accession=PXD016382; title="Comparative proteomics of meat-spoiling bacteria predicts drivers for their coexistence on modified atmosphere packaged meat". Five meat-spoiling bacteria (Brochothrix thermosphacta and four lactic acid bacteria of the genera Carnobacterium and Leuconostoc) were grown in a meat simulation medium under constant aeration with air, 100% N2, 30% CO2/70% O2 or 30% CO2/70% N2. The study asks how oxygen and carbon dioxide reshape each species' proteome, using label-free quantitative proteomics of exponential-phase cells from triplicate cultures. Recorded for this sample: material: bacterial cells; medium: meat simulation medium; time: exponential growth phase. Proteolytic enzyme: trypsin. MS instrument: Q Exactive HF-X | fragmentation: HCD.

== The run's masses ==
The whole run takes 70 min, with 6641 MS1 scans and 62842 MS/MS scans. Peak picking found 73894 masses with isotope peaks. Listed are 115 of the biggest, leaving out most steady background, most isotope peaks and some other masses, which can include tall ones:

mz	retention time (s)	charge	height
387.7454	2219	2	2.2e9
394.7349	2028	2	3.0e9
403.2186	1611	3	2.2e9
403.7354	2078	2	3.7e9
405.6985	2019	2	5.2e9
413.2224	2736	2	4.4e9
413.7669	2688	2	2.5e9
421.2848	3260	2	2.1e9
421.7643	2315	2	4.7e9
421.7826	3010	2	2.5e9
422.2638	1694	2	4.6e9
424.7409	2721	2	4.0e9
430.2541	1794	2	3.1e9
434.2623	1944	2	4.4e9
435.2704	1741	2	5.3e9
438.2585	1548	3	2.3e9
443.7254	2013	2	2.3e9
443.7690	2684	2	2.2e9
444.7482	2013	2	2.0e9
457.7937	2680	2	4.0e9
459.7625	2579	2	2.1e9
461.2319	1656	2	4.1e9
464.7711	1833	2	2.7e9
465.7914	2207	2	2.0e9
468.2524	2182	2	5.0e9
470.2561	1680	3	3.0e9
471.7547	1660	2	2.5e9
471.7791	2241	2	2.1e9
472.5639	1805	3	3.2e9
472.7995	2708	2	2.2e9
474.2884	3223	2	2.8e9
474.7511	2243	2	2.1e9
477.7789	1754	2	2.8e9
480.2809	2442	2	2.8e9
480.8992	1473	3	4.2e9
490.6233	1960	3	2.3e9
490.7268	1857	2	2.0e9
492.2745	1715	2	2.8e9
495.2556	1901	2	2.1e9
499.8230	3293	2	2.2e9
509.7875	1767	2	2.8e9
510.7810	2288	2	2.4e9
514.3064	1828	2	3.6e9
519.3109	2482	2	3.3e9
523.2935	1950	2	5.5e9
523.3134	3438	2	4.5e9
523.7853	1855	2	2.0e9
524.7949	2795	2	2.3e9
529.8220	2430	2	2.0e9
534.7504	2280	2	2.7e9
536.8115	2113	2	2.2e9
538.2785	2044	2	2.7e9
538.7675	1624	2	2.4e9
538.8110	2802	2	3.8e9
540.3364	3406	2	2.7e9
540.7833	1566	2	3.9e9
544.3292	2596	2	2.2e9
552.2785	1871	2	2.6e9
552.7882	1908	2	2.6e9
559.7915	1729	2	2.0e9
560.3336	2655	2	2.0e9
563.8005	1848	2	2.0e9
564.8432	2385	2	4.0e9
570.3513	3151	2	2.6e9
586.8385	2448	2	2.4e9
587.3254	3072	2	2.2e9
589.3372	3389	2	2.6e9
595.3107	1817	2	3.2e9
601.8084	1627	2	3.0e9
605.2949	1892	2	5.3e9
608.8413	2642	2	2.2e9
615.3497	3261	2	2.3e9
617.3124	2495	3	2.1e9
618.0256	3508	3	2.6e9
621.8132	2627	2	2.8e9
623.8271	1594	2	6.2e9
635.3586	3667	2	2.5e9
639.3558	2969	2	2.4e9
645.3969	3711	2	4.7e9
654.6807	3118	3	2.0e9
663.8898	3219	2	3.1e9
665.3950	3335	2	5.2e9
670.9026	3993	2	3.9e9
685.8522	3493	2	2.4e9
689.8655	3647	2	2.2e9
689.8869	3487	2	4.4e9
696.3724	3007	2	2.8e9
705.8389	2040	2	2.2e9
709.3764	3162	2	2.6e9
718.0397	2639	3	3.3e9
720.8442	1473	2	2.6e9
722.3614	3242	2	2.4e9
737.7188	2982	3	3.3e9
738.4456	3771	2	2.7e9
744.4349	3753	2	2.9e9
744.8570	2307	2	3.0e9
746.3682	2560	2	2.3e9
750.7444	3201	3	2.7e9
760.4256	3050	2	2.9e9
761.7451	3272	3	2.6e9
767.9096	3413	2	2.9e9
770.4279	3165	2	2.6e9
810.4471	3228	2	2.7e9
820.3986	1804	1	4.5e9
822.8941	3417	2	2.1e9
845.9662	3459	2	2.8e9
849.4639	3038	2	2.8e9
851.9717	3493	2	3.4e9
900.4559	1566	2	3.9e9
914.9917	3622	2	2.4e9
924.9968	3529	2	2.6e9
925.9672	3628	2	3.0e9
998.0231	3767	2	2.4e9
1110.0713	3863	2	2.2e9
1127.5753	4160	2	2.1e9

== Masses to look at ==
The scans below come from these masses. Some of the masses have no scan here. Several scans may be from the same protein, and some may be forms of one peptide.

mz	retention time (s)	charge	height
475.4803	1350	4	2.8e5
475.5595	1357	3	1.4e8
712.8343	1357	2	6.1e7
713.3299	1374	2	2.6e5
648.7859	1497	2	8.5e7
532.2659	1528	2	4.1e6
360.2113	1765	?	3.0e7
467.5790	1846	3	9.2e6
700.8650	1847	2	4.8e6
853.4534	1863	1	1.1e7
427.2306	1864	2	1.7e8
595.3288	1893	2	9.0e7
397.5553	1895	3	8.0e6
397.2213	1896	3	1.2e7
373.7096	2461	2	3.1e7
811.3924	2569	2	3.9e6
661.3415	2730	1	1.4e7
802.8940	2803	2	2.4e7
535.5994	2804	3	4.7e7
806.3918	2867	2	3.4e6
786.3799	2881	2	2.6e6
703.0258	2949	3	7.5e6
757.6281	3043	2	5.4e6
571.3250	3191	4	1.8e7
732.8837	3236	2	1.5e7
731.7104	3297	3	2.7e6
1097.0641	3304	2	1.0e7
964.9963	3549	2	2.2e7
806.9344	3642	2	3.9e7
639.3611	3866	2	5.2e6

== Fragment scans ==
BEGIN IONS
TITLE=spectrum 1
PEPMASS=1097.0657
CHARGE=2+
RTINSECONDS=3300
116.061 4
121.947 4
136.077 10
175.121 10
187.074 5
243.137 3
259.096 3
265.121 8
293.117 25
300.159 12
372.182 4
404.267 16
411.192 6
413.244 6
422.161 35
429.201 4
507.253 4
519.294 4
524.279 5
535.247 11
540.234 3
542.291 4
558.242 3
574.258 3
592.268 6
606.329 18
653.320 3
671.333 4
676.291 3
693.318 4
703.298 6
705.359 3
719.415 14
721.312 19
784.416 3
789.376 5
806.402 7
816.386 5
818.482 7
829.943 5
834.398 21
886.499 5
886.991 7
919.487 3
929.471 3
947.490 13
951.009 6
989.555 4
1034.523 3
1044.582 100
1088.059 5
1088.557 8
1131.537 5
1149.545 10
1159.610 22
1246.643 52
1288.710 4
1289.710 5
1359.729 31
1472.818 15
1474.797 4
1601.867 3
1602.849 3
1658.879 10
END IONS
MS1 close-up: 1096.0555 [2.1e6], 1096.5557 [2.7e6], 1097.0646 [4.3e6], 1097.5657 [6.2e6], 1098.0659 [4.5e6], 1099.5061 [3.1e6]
Identified fragments:
- y1, 175.121
- y3, 404.267
- y4, 519.294
- y5, 606.329
- y6, 719.415
- y7, 818.482
- y9, 1044.582
- y10, 1159.610
- y11, 1246.643
- y12, 1359.729
- y13, 1472.818
- y14, 1601.867
- y15, 1658.879
- y15 2+, 829.943
- y17 2+, 951.009
- b2, 293.117
- b3, 422.161
- b4, 535.247
- b5, 592.268
- b6, 721.312
- b7, 834.398
- b8, 947.490
- b9, 1034.523
- b10, 1149.545
- b5-H2O, 574.258
- b6-H2O, 703.298
- b7-H2O, 816.386
- b8-H2O, 929.471
- b10-H2O, 1131.537
- a2, 265.121
- a4, 507.253
- a6, 693.318
- a7, 806.402
- a8, 919.487
- parent-H2O 2+, 1088.059
- parent-NH3 2+, 1088.557
- internal GE, 187.074
- internal EL, 243.137
- internal EE, 259.096
- internal ELG, 300.159
- internal EEL, 372.182
- internal LGEL, 413.244
- internal EELG, 429.201
- imm. Y, 136.077
ID: YEELGELLSDPEVISDTKR (prob. 0.99)

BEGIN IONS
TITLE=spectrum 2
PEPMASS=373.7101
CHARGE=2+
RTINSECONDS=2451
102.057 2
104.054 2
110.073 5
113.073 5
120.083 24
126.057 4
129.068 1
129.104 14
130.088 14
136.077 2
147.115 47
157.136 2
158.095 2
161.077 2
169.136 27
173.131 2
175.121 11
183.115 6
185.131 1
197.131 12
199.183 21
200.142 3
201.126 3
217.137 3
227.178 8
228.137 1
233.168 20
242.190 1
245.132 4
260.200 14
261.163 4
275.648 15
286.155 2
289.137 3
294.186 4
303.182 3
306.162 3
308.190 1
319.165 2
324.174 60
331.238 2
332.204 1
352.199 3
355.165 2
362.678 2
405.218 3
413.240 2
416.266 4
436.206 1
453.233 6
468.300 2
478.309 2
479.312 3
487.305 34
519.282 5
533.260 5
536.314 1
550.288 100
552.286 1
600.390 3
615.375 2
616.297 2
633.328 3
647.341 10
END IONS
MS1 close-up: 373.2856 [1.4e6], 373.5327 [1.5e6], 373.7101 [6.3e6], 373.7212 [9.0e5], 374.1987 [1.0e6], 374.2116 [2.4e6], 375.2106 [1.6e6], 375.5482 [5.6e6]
Identified fragments:
- y1, 147.115
- y3, 319.165
- b2, 201.126
- y1-NH3, 130.088
- b2-H2O, 183.115
- a2, 173.131
ID: TVNIGDK (prob. 0.80)

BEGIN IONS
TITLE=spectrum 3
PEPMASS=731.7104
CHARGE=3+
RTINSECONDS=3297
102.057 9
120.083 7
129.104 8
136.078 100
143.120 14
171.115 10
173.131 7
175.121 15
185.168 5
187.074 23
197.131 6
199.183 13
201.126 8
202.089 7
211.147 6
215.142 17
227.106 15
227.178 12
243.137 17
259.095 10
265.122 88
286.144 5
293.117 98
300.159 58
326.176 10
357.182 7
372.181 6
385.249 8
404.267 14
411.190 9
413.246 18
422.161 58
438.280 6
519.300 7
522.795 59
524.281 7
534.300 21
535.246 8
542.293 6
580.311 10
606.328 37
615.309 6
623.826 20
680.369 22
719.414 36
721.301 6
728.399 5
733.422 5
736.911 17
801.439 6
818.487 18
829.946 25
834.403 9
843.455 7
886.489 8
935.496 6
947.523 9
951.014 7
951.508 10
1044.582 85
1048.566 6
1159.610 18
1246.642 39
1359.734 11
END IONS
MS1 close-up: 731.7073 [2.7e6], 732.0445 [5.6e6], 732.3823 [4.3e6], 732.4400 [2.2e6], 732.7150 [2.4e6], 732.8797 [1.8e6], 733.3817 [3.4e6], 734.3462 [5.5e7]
Same neutral mass as scan 1, in a different charge state and at about the same time. The peaks in common include that scan's y6, y7, y9, y10, y11, y12, y15 2+ and y17 2+.
Identified fragments:
- y1, 175.121
- y3, 404.267
- y4, 519.300
- y5, 606.328
- y6, 719.414
- y7, 818.487
- y8, 947.523
- y9, 1044.582
- y9 2+, 522.795
- y10, 1159.610
- y10 2+, 580.311
- y11, 1246.642
- y11 2+, 623.826
- y12, 1359.734
- y12 2+, 680.369
- y13 2+, 736.911
- y14 2+, 801.439
- y15 2+, 829.946
- y16 2+, 886.489
- y17 2+, 951.014
- b2, 293.117
- b3, 422.161
- b4, 535.246
- b7, 834.403
- y11-NH3 2+, 615.309
- y13-NH3 2+, 728.399
- a2, 265.122
- internal LG-CO, 143.120
- internal LG, 171.115
- internal LS-CO, 173.131
- internal GE, 187.074
- internal LL-CO, 199.183
- internal LS, 201.126
- internal EL-CO, 215.142
- internal PE, 227.106
- internal LL, 227.178
- internal EL, 243.137
- internal EE, 259.095
- internal ELG, 300.159
- internal PEV, 326.176
- internal EEL, 372.181
- internal LGEL, 413.246
- imm. E, 102.057
- imm. Y, 136.078
- y17 2+ 13C, 951.508
ID: YEELGELLSDPEVISDTKR (prob. 0.99)

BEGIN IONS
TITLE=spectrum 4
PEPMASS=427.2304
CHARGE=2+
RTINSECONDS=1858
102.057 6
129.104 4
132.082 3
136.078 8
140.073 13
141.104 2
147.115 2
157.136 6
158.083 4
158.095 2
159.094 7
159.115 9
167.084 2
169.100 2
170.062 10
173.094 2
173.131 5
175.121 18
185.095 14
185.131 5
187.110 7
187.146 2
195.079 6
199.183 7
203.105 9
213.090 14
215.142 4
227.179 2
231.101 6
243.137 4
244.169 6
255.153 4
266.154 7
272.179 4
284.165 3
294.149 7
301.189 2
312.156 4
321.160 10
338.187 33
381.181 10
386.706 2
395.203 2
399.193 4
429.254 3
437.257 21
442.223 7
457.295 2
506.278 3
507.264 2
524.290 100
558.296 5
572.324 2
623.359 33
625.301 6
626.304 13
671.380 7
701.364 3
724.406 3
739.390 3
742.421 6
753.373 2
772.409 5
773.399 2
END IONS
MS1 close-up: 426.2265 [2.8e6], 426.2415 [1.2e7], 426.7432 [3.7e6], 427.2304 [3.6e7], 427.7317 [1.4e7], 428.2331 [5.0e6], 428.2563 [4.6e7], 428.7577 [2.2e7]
Identified fragments:
- y1, 175.121
- y2, 338.187
- y3, 437.257
- y4, 524.290
- y5, 623.359
- y6, 724.406
- b2, 231.101
- y1-NH3, 158.095
- y2-NH3, 321.160
- y4-H2O, 506.278
- y4-NH3, 507.264
- b2-H2O, 213.090
- b3-H2O, 312.156
- b4-H2O, 399.193
- a1, 102.057
- a2, 203.105
- internal VS-CO, 159.115
- internal VS-H2O, 169.100
- internal VS, 187.110
- imm. Y, 136.078
ID: ETVSVYR (prob. 0.99)

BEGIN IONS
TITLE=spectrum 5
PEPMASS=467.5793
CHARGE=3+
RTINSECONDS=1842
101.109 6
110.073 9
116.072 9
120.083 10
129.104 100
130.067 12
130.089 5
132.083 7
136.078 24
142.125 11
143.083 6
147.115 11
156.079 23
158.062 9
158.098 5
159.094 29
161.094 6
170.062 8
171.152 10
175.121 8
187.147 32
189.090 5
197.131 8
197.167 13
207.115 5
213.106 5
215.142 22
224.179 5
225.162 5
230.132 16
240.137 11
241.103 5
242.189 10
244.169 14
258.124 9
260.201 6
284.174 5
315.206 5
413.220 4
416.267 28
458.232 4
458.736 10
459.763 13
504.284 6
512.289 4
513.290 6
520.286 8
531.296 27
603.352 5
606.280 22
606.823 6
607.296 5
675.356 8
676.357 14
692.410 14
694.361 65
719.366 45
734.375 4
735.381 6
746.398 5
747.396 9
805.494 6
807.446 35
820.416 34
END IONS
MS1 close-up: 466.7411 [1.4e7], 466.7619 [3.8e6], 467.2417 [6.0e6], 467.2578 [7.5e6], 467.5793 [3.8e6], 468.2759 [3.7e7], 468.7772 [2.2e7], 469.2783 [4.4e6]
Identified fragments:
- y1, 147.115
- y2, 260.201
- y11 2+, 606.823
- b2, 189.090
- y1-NH3, 130.089
- a2, 161.094
- imm. H, 110.073
ID: STAATHSDQLEIK (prob. 0.90)

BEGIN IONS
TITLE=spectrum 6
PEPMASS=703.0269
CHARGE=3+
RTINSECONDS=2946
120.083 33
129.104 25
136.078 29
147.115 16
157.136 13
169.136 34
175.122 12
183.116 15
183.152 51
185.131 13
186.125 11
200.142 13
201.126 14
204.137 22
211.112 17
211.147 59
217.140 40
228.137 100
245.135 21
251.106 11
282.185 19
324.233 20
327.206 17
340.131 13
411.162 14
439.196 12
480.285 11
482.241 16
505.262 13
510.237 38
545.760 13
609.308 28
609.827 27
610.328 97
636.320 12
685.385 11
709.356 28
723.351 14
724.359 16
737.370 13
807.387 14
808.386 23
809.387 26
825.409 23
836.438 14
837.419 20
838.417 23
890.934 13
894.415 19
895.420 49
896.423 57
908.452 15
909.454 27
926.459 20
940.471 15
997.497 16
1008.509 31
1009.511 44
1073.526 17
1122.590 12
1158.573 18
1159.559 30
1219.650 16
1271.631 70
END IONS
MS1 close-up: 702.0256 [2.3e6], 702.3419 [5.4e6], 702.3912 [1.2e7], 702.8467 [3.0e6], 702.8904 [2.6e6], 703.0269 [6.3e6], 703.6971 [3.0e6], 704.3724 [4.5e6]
Identified fragments:
- y1, 147.115
- y2, 204.137
- y4, 480.285
- y6, 724.359
- y7, 825.409
- y8, 926.459
- y9, 1073.526
- y11, 1271.631
- y11 2+, 636.320
- y16 2+, 890.934
- y17 2+, 940.471
- y18 2+, 997.497
- b2, 228.137
- b3, 327.206
- b7, 737.370
- b8, 836.438
- y1-H2O, 129.104
- y2-H2O, 186.125
- y7-NH3, 808.386
- y8-H2O, 908.452
- b2-NH3, 211.112
- a2, 200.142
- internal SDH, 340.131
- internal SDHV, 439.196
- imm. F, 120.083
- imm. Y, 136.078
ID: INVASDHVPTFTTEDYLGK (prob. 0.99)

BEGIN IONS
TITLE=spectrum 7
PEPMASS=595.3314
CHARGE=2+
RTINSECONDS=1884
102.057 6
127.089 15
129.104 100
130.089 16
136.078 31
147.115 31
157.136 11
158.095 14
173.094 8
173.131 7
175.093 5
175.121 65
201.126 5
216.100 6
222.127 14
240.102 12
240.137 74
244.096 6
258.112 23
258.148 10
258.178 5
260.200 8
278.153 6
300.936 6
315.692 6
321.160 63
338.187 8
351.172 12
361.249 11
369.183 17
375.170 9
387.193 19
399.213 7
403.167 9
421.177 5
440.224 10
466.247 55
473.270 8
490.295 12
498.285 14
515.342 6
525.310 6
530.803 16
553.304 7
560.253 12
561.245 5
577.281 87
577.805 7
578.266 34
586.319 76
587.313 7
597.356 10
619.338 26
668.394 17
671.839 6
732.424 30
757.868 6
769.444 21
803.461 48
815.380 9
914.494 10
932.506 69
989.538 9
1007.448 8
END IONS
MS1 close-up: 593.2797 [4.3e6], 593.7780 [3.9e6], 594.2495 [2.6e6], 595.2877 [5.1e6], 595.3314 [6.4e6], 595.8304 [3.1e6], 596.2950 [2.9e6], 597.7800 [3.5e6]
Identified fragments:
- y1, 147.115
- y2, 260.200
- y3, 361.249
- y4, 490.295
- y5, 619.338
- y6, 732.424
- y7, 803.461
- y8, 932.506
- y9 2+, 530.803
- b2, 258.148
- b3, 387.193
- y1-H2O, 129.104
- y1-NH3, 130.089
- y4-NH3, 473.270
- y8-H2O, 914.494
- b2-H2O, 240.137
- b3-H2O, 369.183
- b4-H2O, 440.224
- b5-H2O, 553.304
- a1, 102.057
- parent-H2O 2+, 586.319
ID: EKEALEETIK (prob. 0.90)

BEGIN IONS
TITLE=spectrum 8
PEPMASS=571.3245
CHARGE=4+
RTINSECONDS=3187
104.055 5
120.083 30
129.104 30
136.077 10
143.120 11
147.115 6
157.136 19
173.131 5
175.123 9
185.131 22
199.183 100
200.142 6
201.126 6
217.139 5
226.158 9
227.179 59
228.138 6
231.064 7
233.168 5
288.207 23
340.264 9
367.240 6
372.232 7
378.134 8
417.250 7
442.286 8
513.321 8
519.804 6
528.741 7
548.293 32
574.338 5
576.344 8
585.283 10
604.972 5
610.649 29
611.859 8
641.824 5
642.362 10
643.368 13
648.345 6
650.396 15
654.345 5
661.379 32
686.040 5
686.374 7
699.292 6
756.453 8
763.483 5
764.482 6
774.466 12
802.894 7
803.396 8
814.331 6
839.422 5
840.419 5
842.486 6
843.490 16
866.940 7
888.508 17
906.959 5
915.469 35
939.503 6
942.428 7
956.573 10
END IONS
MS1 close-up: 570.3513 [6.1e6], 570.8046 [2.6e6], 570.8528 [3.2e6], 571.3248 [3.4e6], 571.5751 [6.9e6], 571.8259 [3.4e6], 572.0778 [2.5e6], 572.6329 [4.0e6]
Identified fragments:
- y1, 175.123
- y2, 288.207
- y3, 417.250
- y4, 548.293
- y5, 661.379
- y6, 774.466
- y7, 888.508
- y13 2+, 802.894
- y14 2+, 866.940
- y15 2+, 915.469
- y15 3+, 610.649
- y16 3+, 648.345
- y17 3+, 686.040
- b2, 227.179
- b3, 340.264
- y5-H2O, 643.368
- y6-H2O, 756.453
- y15-NH3 2+, 906.959
- a2, 199.183
- internal NI-CO, 200.142
- internal PK, 226.158
- internal NI, 228.138
- internal DD, 231.064
- imm. M, 104.055
- y17 3+ 13C, 686.374
- y13 2+ 13C, 803.396
ID: ILLLPKDENDDKNIIMEIR (prob. 0.99)
Likely interfering peptide: AILSLEAPIGR (2+), giving b2 185.131, y4 442.286, y5 513.321, y6 642.362, y8 842.486

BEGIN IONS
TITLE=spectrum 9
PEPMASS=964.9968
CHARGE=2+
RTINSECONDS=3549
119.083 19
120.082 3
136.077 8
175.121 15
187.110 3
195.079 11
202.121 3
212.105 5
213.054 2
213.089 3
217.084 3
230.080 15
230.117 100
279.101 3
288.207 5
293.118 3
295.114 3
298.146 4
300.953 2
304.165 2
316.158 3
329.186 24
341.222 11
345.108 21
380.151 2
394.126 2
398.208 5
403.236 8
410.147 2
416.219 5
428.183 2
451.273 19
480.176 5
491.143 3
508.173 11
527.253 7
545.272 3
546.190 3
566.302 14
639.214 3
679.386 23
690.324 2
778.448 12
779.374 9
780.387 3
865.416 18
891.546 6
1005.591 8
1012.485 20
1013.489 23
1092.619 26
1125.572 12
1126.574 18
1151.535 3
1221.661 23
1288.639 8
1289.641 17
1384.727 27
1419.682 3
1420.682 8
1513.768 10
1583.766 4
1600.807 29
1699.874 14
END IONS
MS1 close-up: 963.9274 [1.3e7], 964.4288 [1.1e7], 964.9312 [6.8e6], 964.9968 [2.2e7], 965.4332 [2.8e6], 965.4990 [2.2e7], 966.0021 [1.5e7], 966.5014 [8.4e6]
Identified fragments: none
ID: unknown

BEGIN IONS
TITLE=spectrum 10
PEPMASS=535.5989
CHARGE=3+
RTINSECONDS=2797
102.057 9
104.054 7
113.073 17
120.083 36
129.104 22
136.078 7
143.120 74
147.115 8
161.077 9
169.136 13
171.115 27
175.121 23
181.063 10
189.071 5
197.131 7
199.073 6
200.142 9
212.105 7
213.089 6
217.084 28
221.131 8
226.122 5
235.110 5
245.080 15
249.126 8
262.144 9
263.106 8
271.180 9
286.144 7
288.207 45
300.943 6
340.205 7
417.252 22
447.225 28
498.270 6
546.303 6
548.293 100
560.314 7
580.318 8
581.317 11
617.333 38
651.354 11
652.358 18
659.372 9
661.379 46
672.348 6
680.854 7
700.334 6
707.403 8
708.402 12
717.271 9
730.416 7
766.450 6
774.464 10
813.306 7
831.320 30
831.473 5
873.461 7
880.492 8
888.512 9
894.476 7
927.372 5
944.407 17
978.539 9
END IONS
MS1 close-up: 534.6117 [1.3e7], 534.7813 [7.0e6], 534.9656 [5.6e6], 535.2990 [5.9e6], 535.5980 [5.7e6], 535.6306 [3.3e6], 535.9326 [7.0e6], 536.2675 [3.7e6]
Compared with scan 8, this peptide measures about 677.49 Da lighter. The peaks in common include scan 8's y1, y2, y3, y4, y5, y6 and y7.
Identified fragments:
- y1, 175.121
- y2, 288.207
- y3, 417.252
- y4, 548.293
- y5, 661.379
- y6, 774.464
- y7, 888.512
- y11 2+, 680.854
- b2, 245.080
- b6, 717.271
- b7, 831.320
- b8, 944.407
- y2-NH3, 271.180
- y11-NH3 2+, 672.348
- b7-H2O, 813.306
- b8-NH3, 927.372
- a2, 217.084
- imm. E, 102.057
- imm. M, 104.054
ID: DENDDKNIIMEIR (prob. 0.99)
Likely interfering peptide: GIDPNKFTIGIGQDK (3+), giving y1 147.115, b2 171.115, y2 262.144, b3 286.144, y4 447.225, y5 560.314, y6 617.333, y7 730.416, y8 831.473, b8 873.461, y9 978.539

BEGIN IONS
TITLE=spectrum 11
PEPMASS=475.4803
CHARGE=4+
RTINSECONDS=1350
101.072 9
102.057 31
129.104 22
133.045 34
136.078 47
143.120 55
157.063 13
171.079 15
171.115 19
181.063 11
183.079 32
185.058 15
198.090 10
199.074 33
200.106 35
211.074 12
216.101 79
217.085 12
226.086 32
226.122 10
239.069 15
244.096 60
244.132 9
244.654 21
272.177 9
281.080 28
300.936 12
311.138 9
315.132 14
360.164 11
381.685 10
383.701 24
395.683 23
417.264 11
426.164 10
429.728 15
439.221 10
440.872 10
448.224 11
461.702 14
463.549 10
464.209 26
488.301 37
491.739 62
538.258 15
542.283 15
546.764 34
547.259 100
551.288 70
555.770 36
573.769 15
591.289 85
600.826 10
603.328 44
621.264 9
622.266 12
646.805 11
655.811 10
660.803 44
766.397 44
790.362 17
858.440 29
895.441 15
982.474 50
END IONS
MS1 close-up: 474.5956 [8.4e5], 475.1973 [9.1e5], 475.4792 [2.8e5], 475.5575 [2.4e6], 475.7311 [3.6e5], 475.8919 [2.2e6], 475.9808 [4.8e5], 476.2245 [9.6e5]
Identified fragments:
- y3, 417.264
- y4, 488.301
- y4 2+, 244.654
- y5, 603.328
- y6, 766.397
- y6 2+, 383.701
- y7, 895.441
- y7 2+, 448.224
- y8, 982.474
- y8 2+, 491.739
- y9 2+, 555.770
- y10 2+, 591.289
- y11 2+, 655.811
- b3, 360.164
- y1-H2O, 129.104
- y7-H2O 2+, 439.221
- y9-H2O 2+, 546.764
- y9-NH3 2+, 547.259
- y11-H2O 2+, 646.805
- imm. Q, 101.072
- imm. E, 102.057
- imm. Y, 136.078
ID: DMLQTEAQSEYDANRK (prob. 0.90)

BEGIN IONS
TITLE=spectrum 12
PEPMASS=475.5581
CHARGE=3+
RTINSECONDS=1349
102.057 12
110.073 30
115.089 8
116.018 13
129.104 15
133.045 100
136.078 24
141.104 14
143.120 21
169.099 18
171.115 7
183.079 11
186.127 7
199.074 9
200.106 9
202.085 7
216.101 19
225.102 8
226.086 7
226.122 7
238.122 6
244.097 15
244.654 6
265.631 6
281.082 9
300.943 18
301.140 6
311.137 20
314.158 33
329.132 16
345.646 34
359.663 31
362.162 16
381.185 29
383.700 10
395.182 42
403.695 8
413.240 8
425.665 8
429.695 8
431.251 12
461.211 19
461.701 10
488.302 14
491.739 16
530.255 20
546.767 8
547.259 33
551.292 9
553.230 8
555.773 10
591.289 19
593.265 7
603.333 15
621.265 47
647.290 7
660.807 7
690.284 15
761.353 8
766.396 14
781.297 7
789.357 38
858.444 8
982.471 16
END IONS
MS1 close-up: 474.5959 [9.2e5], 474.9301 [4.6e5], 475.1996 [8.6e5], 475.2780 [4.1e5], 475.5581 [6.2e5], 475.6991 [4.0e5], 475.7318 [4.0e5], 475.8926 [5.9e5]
Identified fragments:
- y4, 488.302
- y4 2+, 244.654
- y5, 603.333
- y6, 766.396
- y6 2+, 383.700
- y8, 982.471
- y8 2+, 491.739
- y9 2+, 555.773
- y10 2+, 591.289
- b2, 244.097
- y1-H2O, 129.104
- y9-H2O 2+, 546.767
- y9-NH3 2+, 547.259
- y11-NH3 2+, 647.290
- b2-H2O, 226.086
- a2, 216.101
- imm. E, 102.057
- imm. Y, 136.078
ID: NEAQSEYDANRK (prob. 0.99)

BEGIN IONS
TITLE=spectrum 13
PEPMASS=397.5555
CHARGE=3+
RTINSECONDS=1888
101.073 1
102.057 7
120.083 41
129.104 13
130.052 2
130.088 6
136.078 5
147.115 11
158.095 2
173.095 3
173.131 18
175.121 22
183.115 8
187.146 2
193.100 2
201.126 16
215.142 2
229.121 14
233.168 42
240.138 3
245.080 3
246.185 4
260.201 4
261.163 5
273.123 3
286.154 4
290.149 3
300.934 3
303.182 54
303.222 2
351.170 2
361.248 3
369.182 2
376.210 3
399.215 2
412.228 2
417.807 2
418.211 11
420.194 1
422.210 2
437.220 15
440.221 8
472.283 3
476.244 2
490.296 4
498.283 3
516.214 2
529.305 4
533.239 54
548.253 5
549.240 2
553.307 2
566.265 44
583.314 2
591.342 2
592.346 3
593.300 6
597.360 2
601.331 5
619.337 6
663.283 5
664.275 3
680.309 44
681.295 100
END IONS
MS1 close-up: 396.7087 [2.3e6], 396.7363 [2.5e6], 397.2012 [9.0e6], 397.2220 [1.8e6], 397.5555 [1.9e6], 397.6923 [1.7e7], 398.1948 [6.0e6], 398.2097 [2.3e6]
Identified fragments:
- y1, 147.115
- y2, 260.201
- y3, 361.248
- y4, 490.296
- y5, 619.337
- y1-H2O, 129.104
- y1-NH3, 130.088
- y4-H2O, 472.283
- y5-H2O, 601.331
- b2-H2O, 240.138
- b3-H2O, 369.182
- b4-H2O, 440.221
- b5-H2O, 553.307
- a1, 102.057
ID: EKEALEETIK as its M+1 isotope (prob. 0.90)

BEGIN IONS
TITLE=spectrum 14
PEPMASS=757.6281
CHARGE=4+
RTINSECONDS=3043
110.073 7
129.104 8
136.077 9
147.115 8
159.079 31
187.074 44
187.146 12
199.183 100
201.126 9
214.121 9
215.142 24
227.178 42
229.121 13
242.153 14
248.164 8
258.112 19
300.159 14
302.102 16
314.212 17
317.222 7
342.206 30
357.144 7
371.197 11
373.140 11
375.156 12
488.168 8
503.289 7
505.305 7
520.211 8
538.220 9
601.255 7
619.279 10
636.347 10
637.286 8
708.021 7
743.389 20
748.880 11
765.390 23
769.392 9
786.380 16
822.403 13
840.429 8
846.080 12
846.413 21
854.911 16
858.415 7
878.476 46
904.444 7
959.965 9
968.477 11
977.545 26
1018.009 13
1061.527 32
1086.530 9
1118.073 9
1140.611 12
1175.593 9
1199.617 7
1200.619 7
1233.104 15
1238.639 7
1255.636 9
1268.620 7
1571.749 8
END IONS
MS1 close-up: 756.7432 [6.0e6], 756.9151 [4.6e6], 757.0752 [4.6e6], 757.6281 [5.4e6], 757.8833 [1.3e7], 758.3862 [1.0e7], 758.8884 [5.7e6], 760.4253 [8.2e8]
Identified fragments: none
ID: no reliable match

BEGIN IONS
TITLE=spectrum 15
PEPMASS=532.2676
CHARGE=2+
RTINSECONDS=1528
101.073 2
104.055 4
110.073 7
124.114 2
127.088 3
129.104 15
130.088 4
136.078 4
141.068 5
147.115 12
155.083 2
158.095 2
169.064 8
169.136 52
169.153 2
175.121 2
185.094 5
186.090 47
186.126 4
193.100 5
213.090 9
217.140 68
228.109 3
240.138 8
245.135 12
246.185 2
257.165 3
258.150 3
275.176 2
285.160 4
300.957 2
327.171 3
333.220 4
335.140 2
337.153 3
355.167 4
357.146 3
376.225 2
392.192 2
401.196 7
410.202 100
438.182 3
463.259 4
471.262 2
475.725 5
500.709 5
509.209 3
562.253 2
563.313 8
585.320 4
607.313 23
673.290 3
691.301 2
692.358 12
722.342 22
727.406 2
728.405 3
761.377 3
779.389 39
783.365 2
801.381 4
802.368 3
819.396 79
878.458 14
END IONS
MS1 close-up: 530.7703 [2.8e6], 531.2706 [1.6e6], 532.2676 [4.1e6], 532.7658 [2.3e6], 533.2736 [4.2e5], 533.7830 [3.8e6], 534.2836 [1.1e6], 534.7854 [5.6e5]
Identified fragments:
- y1, 147.115
- y2, 275.176
- y3, 376.225
- y4, 463.259
- y6, 607.313
- y7, 722.342
- y8, 819.396
- y8 2+, 410.202
- y9 2+, 475.725
- b2, 245.135
- y1-H2O, 129.104
- y1-NH3, 130.088
- y2-H2O, 257.165
- y2-NH3, 258.150
- y8-H2O, 801.381
- y8-NH3, 802.368
- y8-H2O 2+, 401.196
- a2, 217.140
- internal PD-CO, 185.094
- internal PD, 213.090
- internal PDGS, 357.146
- imm. Q, 101.073
- imm. M, 104.055
ID: IMPDGSSTQK (prob. 0.99)

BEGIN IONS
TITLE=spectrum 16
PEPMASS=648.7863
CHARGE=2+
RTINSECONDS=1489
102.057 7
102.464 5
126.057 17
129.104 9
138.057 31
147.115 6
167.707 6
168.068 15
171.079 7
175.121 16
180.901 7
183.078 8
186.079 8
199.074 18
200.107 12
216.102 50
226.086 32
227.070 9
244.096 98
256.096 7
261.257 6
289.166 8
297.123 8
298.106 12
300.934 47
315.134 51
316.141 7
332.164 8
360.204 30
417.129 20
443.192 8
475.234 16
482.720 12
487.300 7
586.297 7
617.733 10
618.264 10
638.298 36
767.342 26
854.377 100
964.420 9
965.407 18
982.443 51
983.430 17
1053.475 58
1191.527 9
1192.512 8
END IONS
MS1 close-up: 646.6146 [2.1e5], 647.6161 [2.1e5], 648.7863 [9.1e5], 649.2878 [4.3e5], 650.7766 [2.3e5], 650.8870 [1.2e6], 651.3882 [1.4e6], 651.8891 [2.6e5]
Relative to scan 12, the neutral mass is about 128.09 Da lighter. Recurring here: scan 12's b2. Shifted by that mass: scan 12's y4 to 360.204 (y3 here), y5 to 475.234 (y4 here), y6 to 638.298 (y5 here), y8 to 854.377 (y7 here).
Identified fragments:
- y1, 175.121
- y2, 289.166
- y3, 360.204
- y4, 475.234
- y5, 638.298
- y6, 767.342
- y7, 854.377
- y8, 982.443
- y9, 1053.475
- b2, 244.096
- b3, 315.134
- b4, 443.192
- y8-H2O, 964.420
- y8-NH3, 965.407
- y8-H2O 2+, 482.720
- b2-H2O, 226.086
- b2-NH3, 227.070
- b3-H2O, 297.123
- b3-NH3, 298.106
- a2, 216.102
- internal AQ, 200.107
- imm. E, 102.057
ID: NEAQSEYDANR (prob. 0.99)

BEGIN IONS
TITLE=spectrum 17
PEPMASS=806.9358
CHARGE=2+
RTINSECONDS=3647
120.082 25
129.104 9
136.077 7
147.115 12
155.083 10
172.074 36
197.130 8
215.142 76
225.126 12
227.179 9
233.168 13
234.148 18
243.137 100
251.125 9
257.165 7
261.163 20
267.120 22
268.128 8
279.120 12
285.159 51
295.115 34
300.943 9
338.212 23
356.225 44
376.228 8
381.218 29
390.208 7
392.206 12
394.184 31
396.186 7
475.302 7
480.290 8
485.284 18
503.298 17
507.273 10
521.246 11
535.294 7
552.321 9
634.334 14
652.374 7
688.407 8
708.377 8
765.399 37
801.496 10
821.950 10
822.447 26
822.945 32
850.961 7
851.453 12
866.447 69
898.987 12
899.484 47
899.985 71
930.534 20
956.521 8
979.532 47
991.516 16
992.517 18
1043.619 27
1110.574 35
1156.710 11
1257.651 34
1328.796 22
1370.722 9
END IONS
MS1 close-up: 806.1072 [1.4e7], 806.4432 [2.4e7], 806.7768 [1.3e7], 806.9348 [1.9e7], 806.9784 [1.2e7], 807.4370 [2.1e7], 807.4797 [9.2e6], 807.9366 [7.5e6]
Identified fragments:
- y1, 147.115
- y2, 234.148
- y3, 381.218
- y4, 480.290
- y6, 708.377
- y7, 765.399
- y8, 866.447
- y9, 979.532
- y10, 1110.574
- y11, 1257.651
- y12, 1370.722
- b2, 243.137
- b3, 356.225
- b4, 503.298
- b5, 634.334
- y1-H2O, 129.104
- b2-H2O, 225.126
- b3-H2O, 338.212
- b4-H2O, 485.284
- a2, 215.142
- internal GN, 172.074
- internal II, 227.179
- internal IF-CO, 233.168
- internal FM-CO, 251.125
- internal IF, 261.163
- internal FM, 279.120
- internal IFM, 392.206
- imm. F, 120.082
ID: EIIFMITGNNVFSK (prob. 0.99)

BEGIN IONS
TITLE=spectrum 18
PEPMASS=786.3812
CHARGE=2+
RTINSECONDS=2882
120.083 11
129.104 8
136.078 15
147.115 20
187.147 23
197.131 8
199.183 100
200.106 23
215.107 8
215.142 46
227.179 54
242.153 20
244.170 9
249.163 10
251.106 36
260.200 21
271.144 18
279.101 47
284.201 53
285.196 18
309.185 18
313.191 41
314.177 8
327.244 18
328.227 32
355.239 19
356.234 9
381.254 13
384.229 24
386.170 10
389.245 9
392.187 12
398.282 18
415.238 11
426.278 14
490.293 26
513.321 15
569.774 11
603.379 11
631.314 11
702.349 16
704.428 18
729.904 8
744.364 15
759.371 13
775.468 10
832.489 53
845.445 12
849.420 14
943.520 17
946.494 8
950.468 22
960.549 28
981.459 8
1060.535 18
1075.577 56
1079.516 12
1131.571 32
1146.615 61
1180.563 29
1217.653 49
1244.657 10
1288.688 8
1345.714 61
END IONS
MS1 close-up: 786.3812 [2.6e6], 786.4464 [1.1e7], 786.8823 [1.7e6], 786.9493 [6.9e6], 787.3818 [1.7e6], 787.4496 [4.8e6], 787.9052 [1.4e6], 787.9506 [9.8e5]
Identified fragments:
- y1, 147.115
- y2, 244.170
- y4, 415.238
- y6, 631.314
- y7, 702.349
- y8, 849.420
- y9, 950.468
- y10, 1079.516
- y11, 1180.563
- b2, 279.101
- b3, 392.187
- y1-H2O, 129.104
- a2, 251.106
- imm. F, 120.083
- imm. Y, 136.078
ID: DYITETFATDGNPK (prob. 0.90)
Likely interfering peptide: ILGAAADQGATLTEIK (2+), giving b2 227.179, y2 260.200, b3 284.201, b4 355.239, y3 389.245, b5 426.278, y4 490.293, y5 603.379, y6 704.428, y7 775.468, y8 832.489, y9 960.549, y10 1075.577, y11 1146.615, y12 1217.653, y13 1288.688, y14 1345.714

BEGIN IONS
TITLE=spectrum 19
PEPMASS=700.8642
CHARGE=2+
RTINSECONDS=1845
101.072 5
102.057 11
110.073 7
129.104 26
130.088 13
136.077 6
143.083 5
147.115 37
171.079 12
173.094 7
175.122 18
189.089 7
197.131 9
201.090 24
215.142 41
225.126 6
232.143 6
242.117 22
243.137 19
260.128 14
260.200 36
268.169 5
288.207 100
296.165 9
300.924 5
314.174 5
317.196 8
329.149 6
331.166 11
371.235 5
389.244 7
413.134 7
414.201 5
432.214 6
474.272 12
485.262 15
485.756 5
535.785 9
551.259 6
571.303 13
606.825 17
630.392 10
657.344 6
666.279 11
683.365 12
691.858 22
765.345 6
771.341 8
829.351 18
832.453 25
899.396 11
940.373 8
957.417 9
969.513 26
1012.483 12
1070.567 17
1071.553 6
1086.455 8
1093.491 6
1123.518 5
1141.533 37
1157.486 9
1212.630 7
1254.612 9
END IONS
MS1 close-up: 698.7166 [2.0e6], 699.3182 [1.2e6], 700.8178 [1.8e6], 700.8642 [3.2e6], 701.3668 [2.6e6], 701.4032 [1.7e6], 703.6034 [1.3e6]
The same neutral mass as scan 5, at another charge and at about the same time. The peaks in common include scan 5's b2, y1, y2 and y11 2+.
Identified fragments:
- y1, 147.115
- y2, 260.200
- y3, 389.244
- y5, 630.392
- y7, 832.453
- y8, 969.513
- y8 2+, 485.262
- y9, 1070.567
- y9 2+, 535.785
- y10 2+, 571.303
- y11, 1212.630
- y11 2+, 606.825
- y12 2+, 657.344
- b2, 189.089
- b3, 260.128
- b4, 331.166
- b5, 432.214
- b8, 771.341
- b9, 899.396
- b10, 1012.483
- b11, 1141.533
- b12, 1254.612
- y1-H2O, 129.104
- y1-NH3, 130.088
- y3-H2O, 371.235
- b2-H2O, 171.079
- b3-H2O, 242.117
- b5-H2O, 414.201
- b6-H2O, 551.259
- b11-H2O, 1123.518
- parent-H2O 2+, 691.858
- internal AA, 143.083
- internal TA, 173.094
- imm. Q, 101.072
- imm. E, 102.057
- imm. H, 110.073
ID: STAATHSDQLEIK (prob. 0.99)
Likely interfering peptide: ELAEQYNM[Oxidation]EEK (2+), giving b2 243.137, b3 314.174, y6 829.351, y7 957.417, y8 1086.455, y9 1157.486

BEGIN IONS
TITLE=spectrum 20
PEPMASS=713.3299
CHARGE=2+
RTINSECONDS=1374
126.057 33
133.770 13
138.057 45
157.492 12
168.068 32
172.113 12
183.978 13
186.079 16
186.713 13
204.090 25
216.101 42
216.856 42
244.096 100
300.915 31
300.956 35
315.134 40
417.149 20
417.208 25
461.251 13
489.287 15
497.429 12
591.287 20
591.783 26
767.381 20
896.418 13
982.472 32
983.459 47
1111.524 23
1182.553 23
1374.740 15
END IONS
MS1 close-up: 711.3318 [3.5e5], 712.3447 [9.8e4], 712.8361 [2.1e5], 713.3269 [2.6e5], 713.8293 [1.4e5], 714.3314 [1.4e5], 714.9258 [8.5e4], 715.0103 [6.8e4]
Against scan 12, this peptide measures about 0.99 Da heavier. The peaks in common include that scan's b2. Moved by the same mass, divided by the ion's charge: scan 12's y4 to 489.287, y6 to 767.381, y8 to 983.459, y10 2+ to 591.783.
Identified fragments:
- y4, 489.287
- y6, 767.381
- y7, 896.418
- y8, 983.459
- y9, 1111.524
- y10, 1182.553
- y10 2+, 591.783
- b2, 244.096
- b3, 315.134
- a2, 216.101
ID: NEAQSEYDAN[Deamidated]RK (prob. 0.85)

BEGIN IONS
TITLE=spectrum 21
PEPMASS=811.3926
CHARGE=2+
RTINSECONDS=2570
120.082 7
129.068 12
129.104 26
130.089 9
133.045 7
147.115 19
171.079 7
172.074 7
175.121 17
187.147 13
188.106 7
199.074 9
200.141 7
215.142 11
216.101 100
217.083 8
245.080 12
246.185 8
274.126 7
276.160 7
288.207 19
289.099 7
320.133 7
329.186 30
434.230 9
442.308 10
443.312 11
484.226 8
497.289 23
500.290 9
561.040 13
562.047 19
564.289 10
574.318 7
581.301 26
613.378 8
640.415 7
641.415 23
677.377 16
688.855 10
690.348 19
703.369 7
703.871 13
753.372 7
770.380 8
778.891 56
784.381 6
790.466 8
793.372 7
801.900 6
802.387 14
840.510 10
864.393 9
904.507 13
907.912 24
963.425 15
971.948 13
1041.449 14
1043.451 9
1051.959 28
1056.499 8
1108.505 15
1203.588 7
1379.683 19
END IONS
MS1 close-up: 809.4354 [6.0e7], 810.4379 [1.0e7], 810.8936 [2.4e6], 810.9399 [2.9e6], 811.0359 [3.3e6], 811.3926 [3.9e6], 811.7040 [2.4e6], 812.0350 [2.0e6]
Identified fragments:
- y1, 175.121
- y2, 288.207
- y4, 564.289
- y5, 677.377
- y6, 790.466
- y7, 904.507
- y9 2+, 574.318
- y11 2+, 688.855
- y12 2+, 753.372
- b2, 245.080
- y4-CH4SO, 500.290
- y5-CH4SO, 613.378
- y7-CH4SO, 840.510
- a2, 217.083
- parent-CH4SO 2+, 778.891
ID: DENDDKNIIM[Oxidation]EIR as its M+1 isotope (prob. 0.90)

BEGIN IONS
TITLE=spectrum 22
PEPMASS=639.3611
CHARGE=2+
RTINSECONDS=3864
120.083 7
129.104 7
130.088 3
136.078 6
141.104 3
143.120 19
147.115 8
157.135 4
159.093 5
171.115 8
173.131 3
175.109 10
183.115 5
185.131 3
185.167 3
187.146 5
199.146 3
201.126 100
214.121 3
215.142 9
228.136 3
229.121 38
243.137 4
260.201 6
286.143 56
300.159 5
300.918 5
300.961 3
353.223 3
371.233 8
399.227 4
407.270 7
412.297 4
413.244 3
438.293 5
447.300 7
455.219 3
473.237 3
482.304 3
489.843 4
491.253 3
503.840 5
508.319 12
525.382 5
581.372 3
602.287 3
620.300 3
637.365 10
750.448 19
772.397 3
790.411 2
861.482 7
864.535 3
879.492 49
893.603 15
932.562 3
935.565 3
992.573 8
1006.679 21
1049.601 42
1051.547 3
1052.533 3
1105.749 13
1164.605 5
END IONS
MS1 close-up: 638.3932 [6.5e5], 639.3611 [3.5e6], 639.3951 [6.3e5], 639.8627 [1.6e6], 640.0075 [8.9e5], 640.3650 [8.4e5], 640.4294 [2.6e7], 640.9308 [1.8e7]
Identified fragments:
- y1, 147.115
- y2, 260.201
- y3, 407.270
- y4, 508.319
- y5, 637.365
- y6, 750.448
- y7, 879.492
- y8, 992.573
- y9, 1049.601
- b2, 229.121
- b3, 286.143
- b4, 399.227
- y1-H2O, 129.104
- y1-NH3, 130.088
- y7-H2O, 861.482
- a2, 201.126
- a4, 371.233
- internal LG-CO, 143.120
- internal LG, 171.115
- internal IE-CO, 215.142
- internal IE, 243.137
- internal GIE, 300.159
- internal LGIE, 413.244
- internal LETF, 491.253
- imm. F, 120.083
ID: DLGIELETFLK (prob. 0.99)

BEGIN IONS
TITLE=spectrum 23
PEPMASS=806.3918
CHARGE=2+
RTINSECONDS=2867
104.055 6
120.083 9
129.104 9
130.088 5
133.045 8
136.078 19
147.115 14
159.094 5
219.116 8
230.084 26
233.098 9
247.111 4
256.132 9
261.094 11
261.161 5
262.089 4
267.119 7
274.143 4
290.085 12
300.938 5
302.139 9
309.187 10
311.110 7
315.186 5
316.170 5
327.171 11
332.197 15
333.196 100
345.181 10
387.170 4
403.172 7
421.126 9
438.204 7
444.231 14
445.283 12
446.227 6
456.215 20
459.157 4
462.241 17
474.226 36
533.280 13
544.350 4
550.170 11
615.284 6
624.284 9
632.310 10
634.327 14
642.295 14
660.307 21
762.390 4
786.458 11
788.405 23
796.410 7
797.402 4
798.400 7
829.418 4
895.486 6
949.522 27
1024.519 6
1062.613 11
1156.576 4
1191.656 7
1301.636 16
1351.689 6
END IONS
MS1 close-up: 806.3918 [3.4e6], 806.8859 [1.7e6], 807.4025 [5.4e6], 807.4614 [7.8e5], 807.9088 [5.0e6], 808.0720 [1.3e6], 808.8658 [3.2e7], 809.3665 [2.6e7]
Identified fragments:
- y1, 147.115
- y3, 332.197
- y4, 445.283
- y5, 544.350
- y7, 786.458
- y8, 949.522
- y9, 1062.613
- y10, 1191.656
- y11, 1351.689
- b2, 261.094
- b3, 421.126
- b4, 550.170
- y1-H2O, 129.104
- y1-NH3, 130.088
- a2, 233.098
- internal C[Carbamidomethyl]EI, 403.172
- imm. M, 104.055
- imm. C(cam), 133.045
- imm. Y, 136.078
ID: MEC[Carbamidomethyl]EIYNQVLGQK (prob. 0.99)

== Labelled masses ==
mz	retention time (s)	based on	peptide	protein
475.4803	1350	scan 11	DMLQTEAQSEYDANRK	a variant or close relative of prfA
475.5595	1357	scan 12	NEAQSEYDANRK	prfA
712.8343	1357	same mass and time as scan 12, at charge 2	NEAQSEYDANRK	prfA
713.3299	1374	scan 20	NEAQSEYDAN[Deamidated]RK	prfA
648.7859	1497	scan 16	NEAQSEYDANR	prfA
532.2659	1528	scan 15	IMPDGSSTQK	Phage tail family protein (A0AAW9K114)
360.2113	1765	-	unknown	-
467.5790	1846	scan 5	STAATHSDQLEIK	Phage tail family protein (A0AAW9K114)
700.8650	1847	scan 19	STAATHSDQLEIK	Phage tail family protein (A0AAW9K114)
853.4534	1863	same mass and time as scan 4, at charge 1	ETVSVYR	prfA
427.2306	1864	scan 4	ETVSVYR	prfA
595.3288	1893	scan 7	EKEALEETIK	prfA
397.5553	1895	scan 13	EKEALEETIK as its M+1 isotope	prfA
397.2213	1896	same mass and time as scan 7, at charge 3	EKEALEETIK	prfA
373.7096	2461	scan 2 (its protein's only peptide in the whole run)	TVNIGDK (uncertain)	XRE family transcriptional regulator (A0A291BWE1), if the peptide is right (rests on one peptide)
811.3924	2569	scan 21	DENDDKNIIM[Oxidation]EIR as its M+1 isotope	prfA
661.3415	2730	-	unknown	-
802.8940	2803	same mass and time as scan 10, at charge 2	DENDDKNIIMEIR	prfA
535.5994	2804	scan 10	DENDDKNIIMEIR	prfA
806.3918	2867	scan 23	MEC[Carbamidomethyl]EIYNQVLGQK	Phage tail family protein (A0AAW9K114)
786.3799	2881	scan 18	DYITETFATDGNPK	Phage tail family protein (A0AAW9K114)
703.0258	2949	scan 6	INVASDHVPTFTTEDYLGK	Phage tail family protein (A0AAW9K114)
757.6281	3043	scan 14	unknown	-
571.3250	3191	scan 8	ILLLPKDENDDKNIIMEIR	prfA
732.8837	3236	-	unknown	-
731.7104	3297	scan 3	YEELGELLSDPEVISDTKR	prfA
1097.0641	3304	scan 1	YEELGELLSDPEVISDTKR	prfA
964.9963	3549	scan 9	unknown	-
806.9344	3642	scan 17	EIIFMITGNNVFSK	prfA
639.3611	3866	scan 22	DLGIELETFLK	Phage tail family protein (A0AAW9K114)

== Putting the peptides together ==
- Scans 1, 3, 4, 7, 8, 10, 11, 12, 13, 16, 17, 20 and 21: 9 peptides of Peptide chain release factor 1 (prfA, A0AAW9K1R5) or of its close relatives.
- Scans 5, 6, 15, 18, 19, 22 and 23: 6 peptides of Phage tail family protein (RAK27_06030, A0AAW9K114). These scans cover residues 1-13, 18-31, 116-134, 180-190, 224-233 and 292-304 of its 314 residues.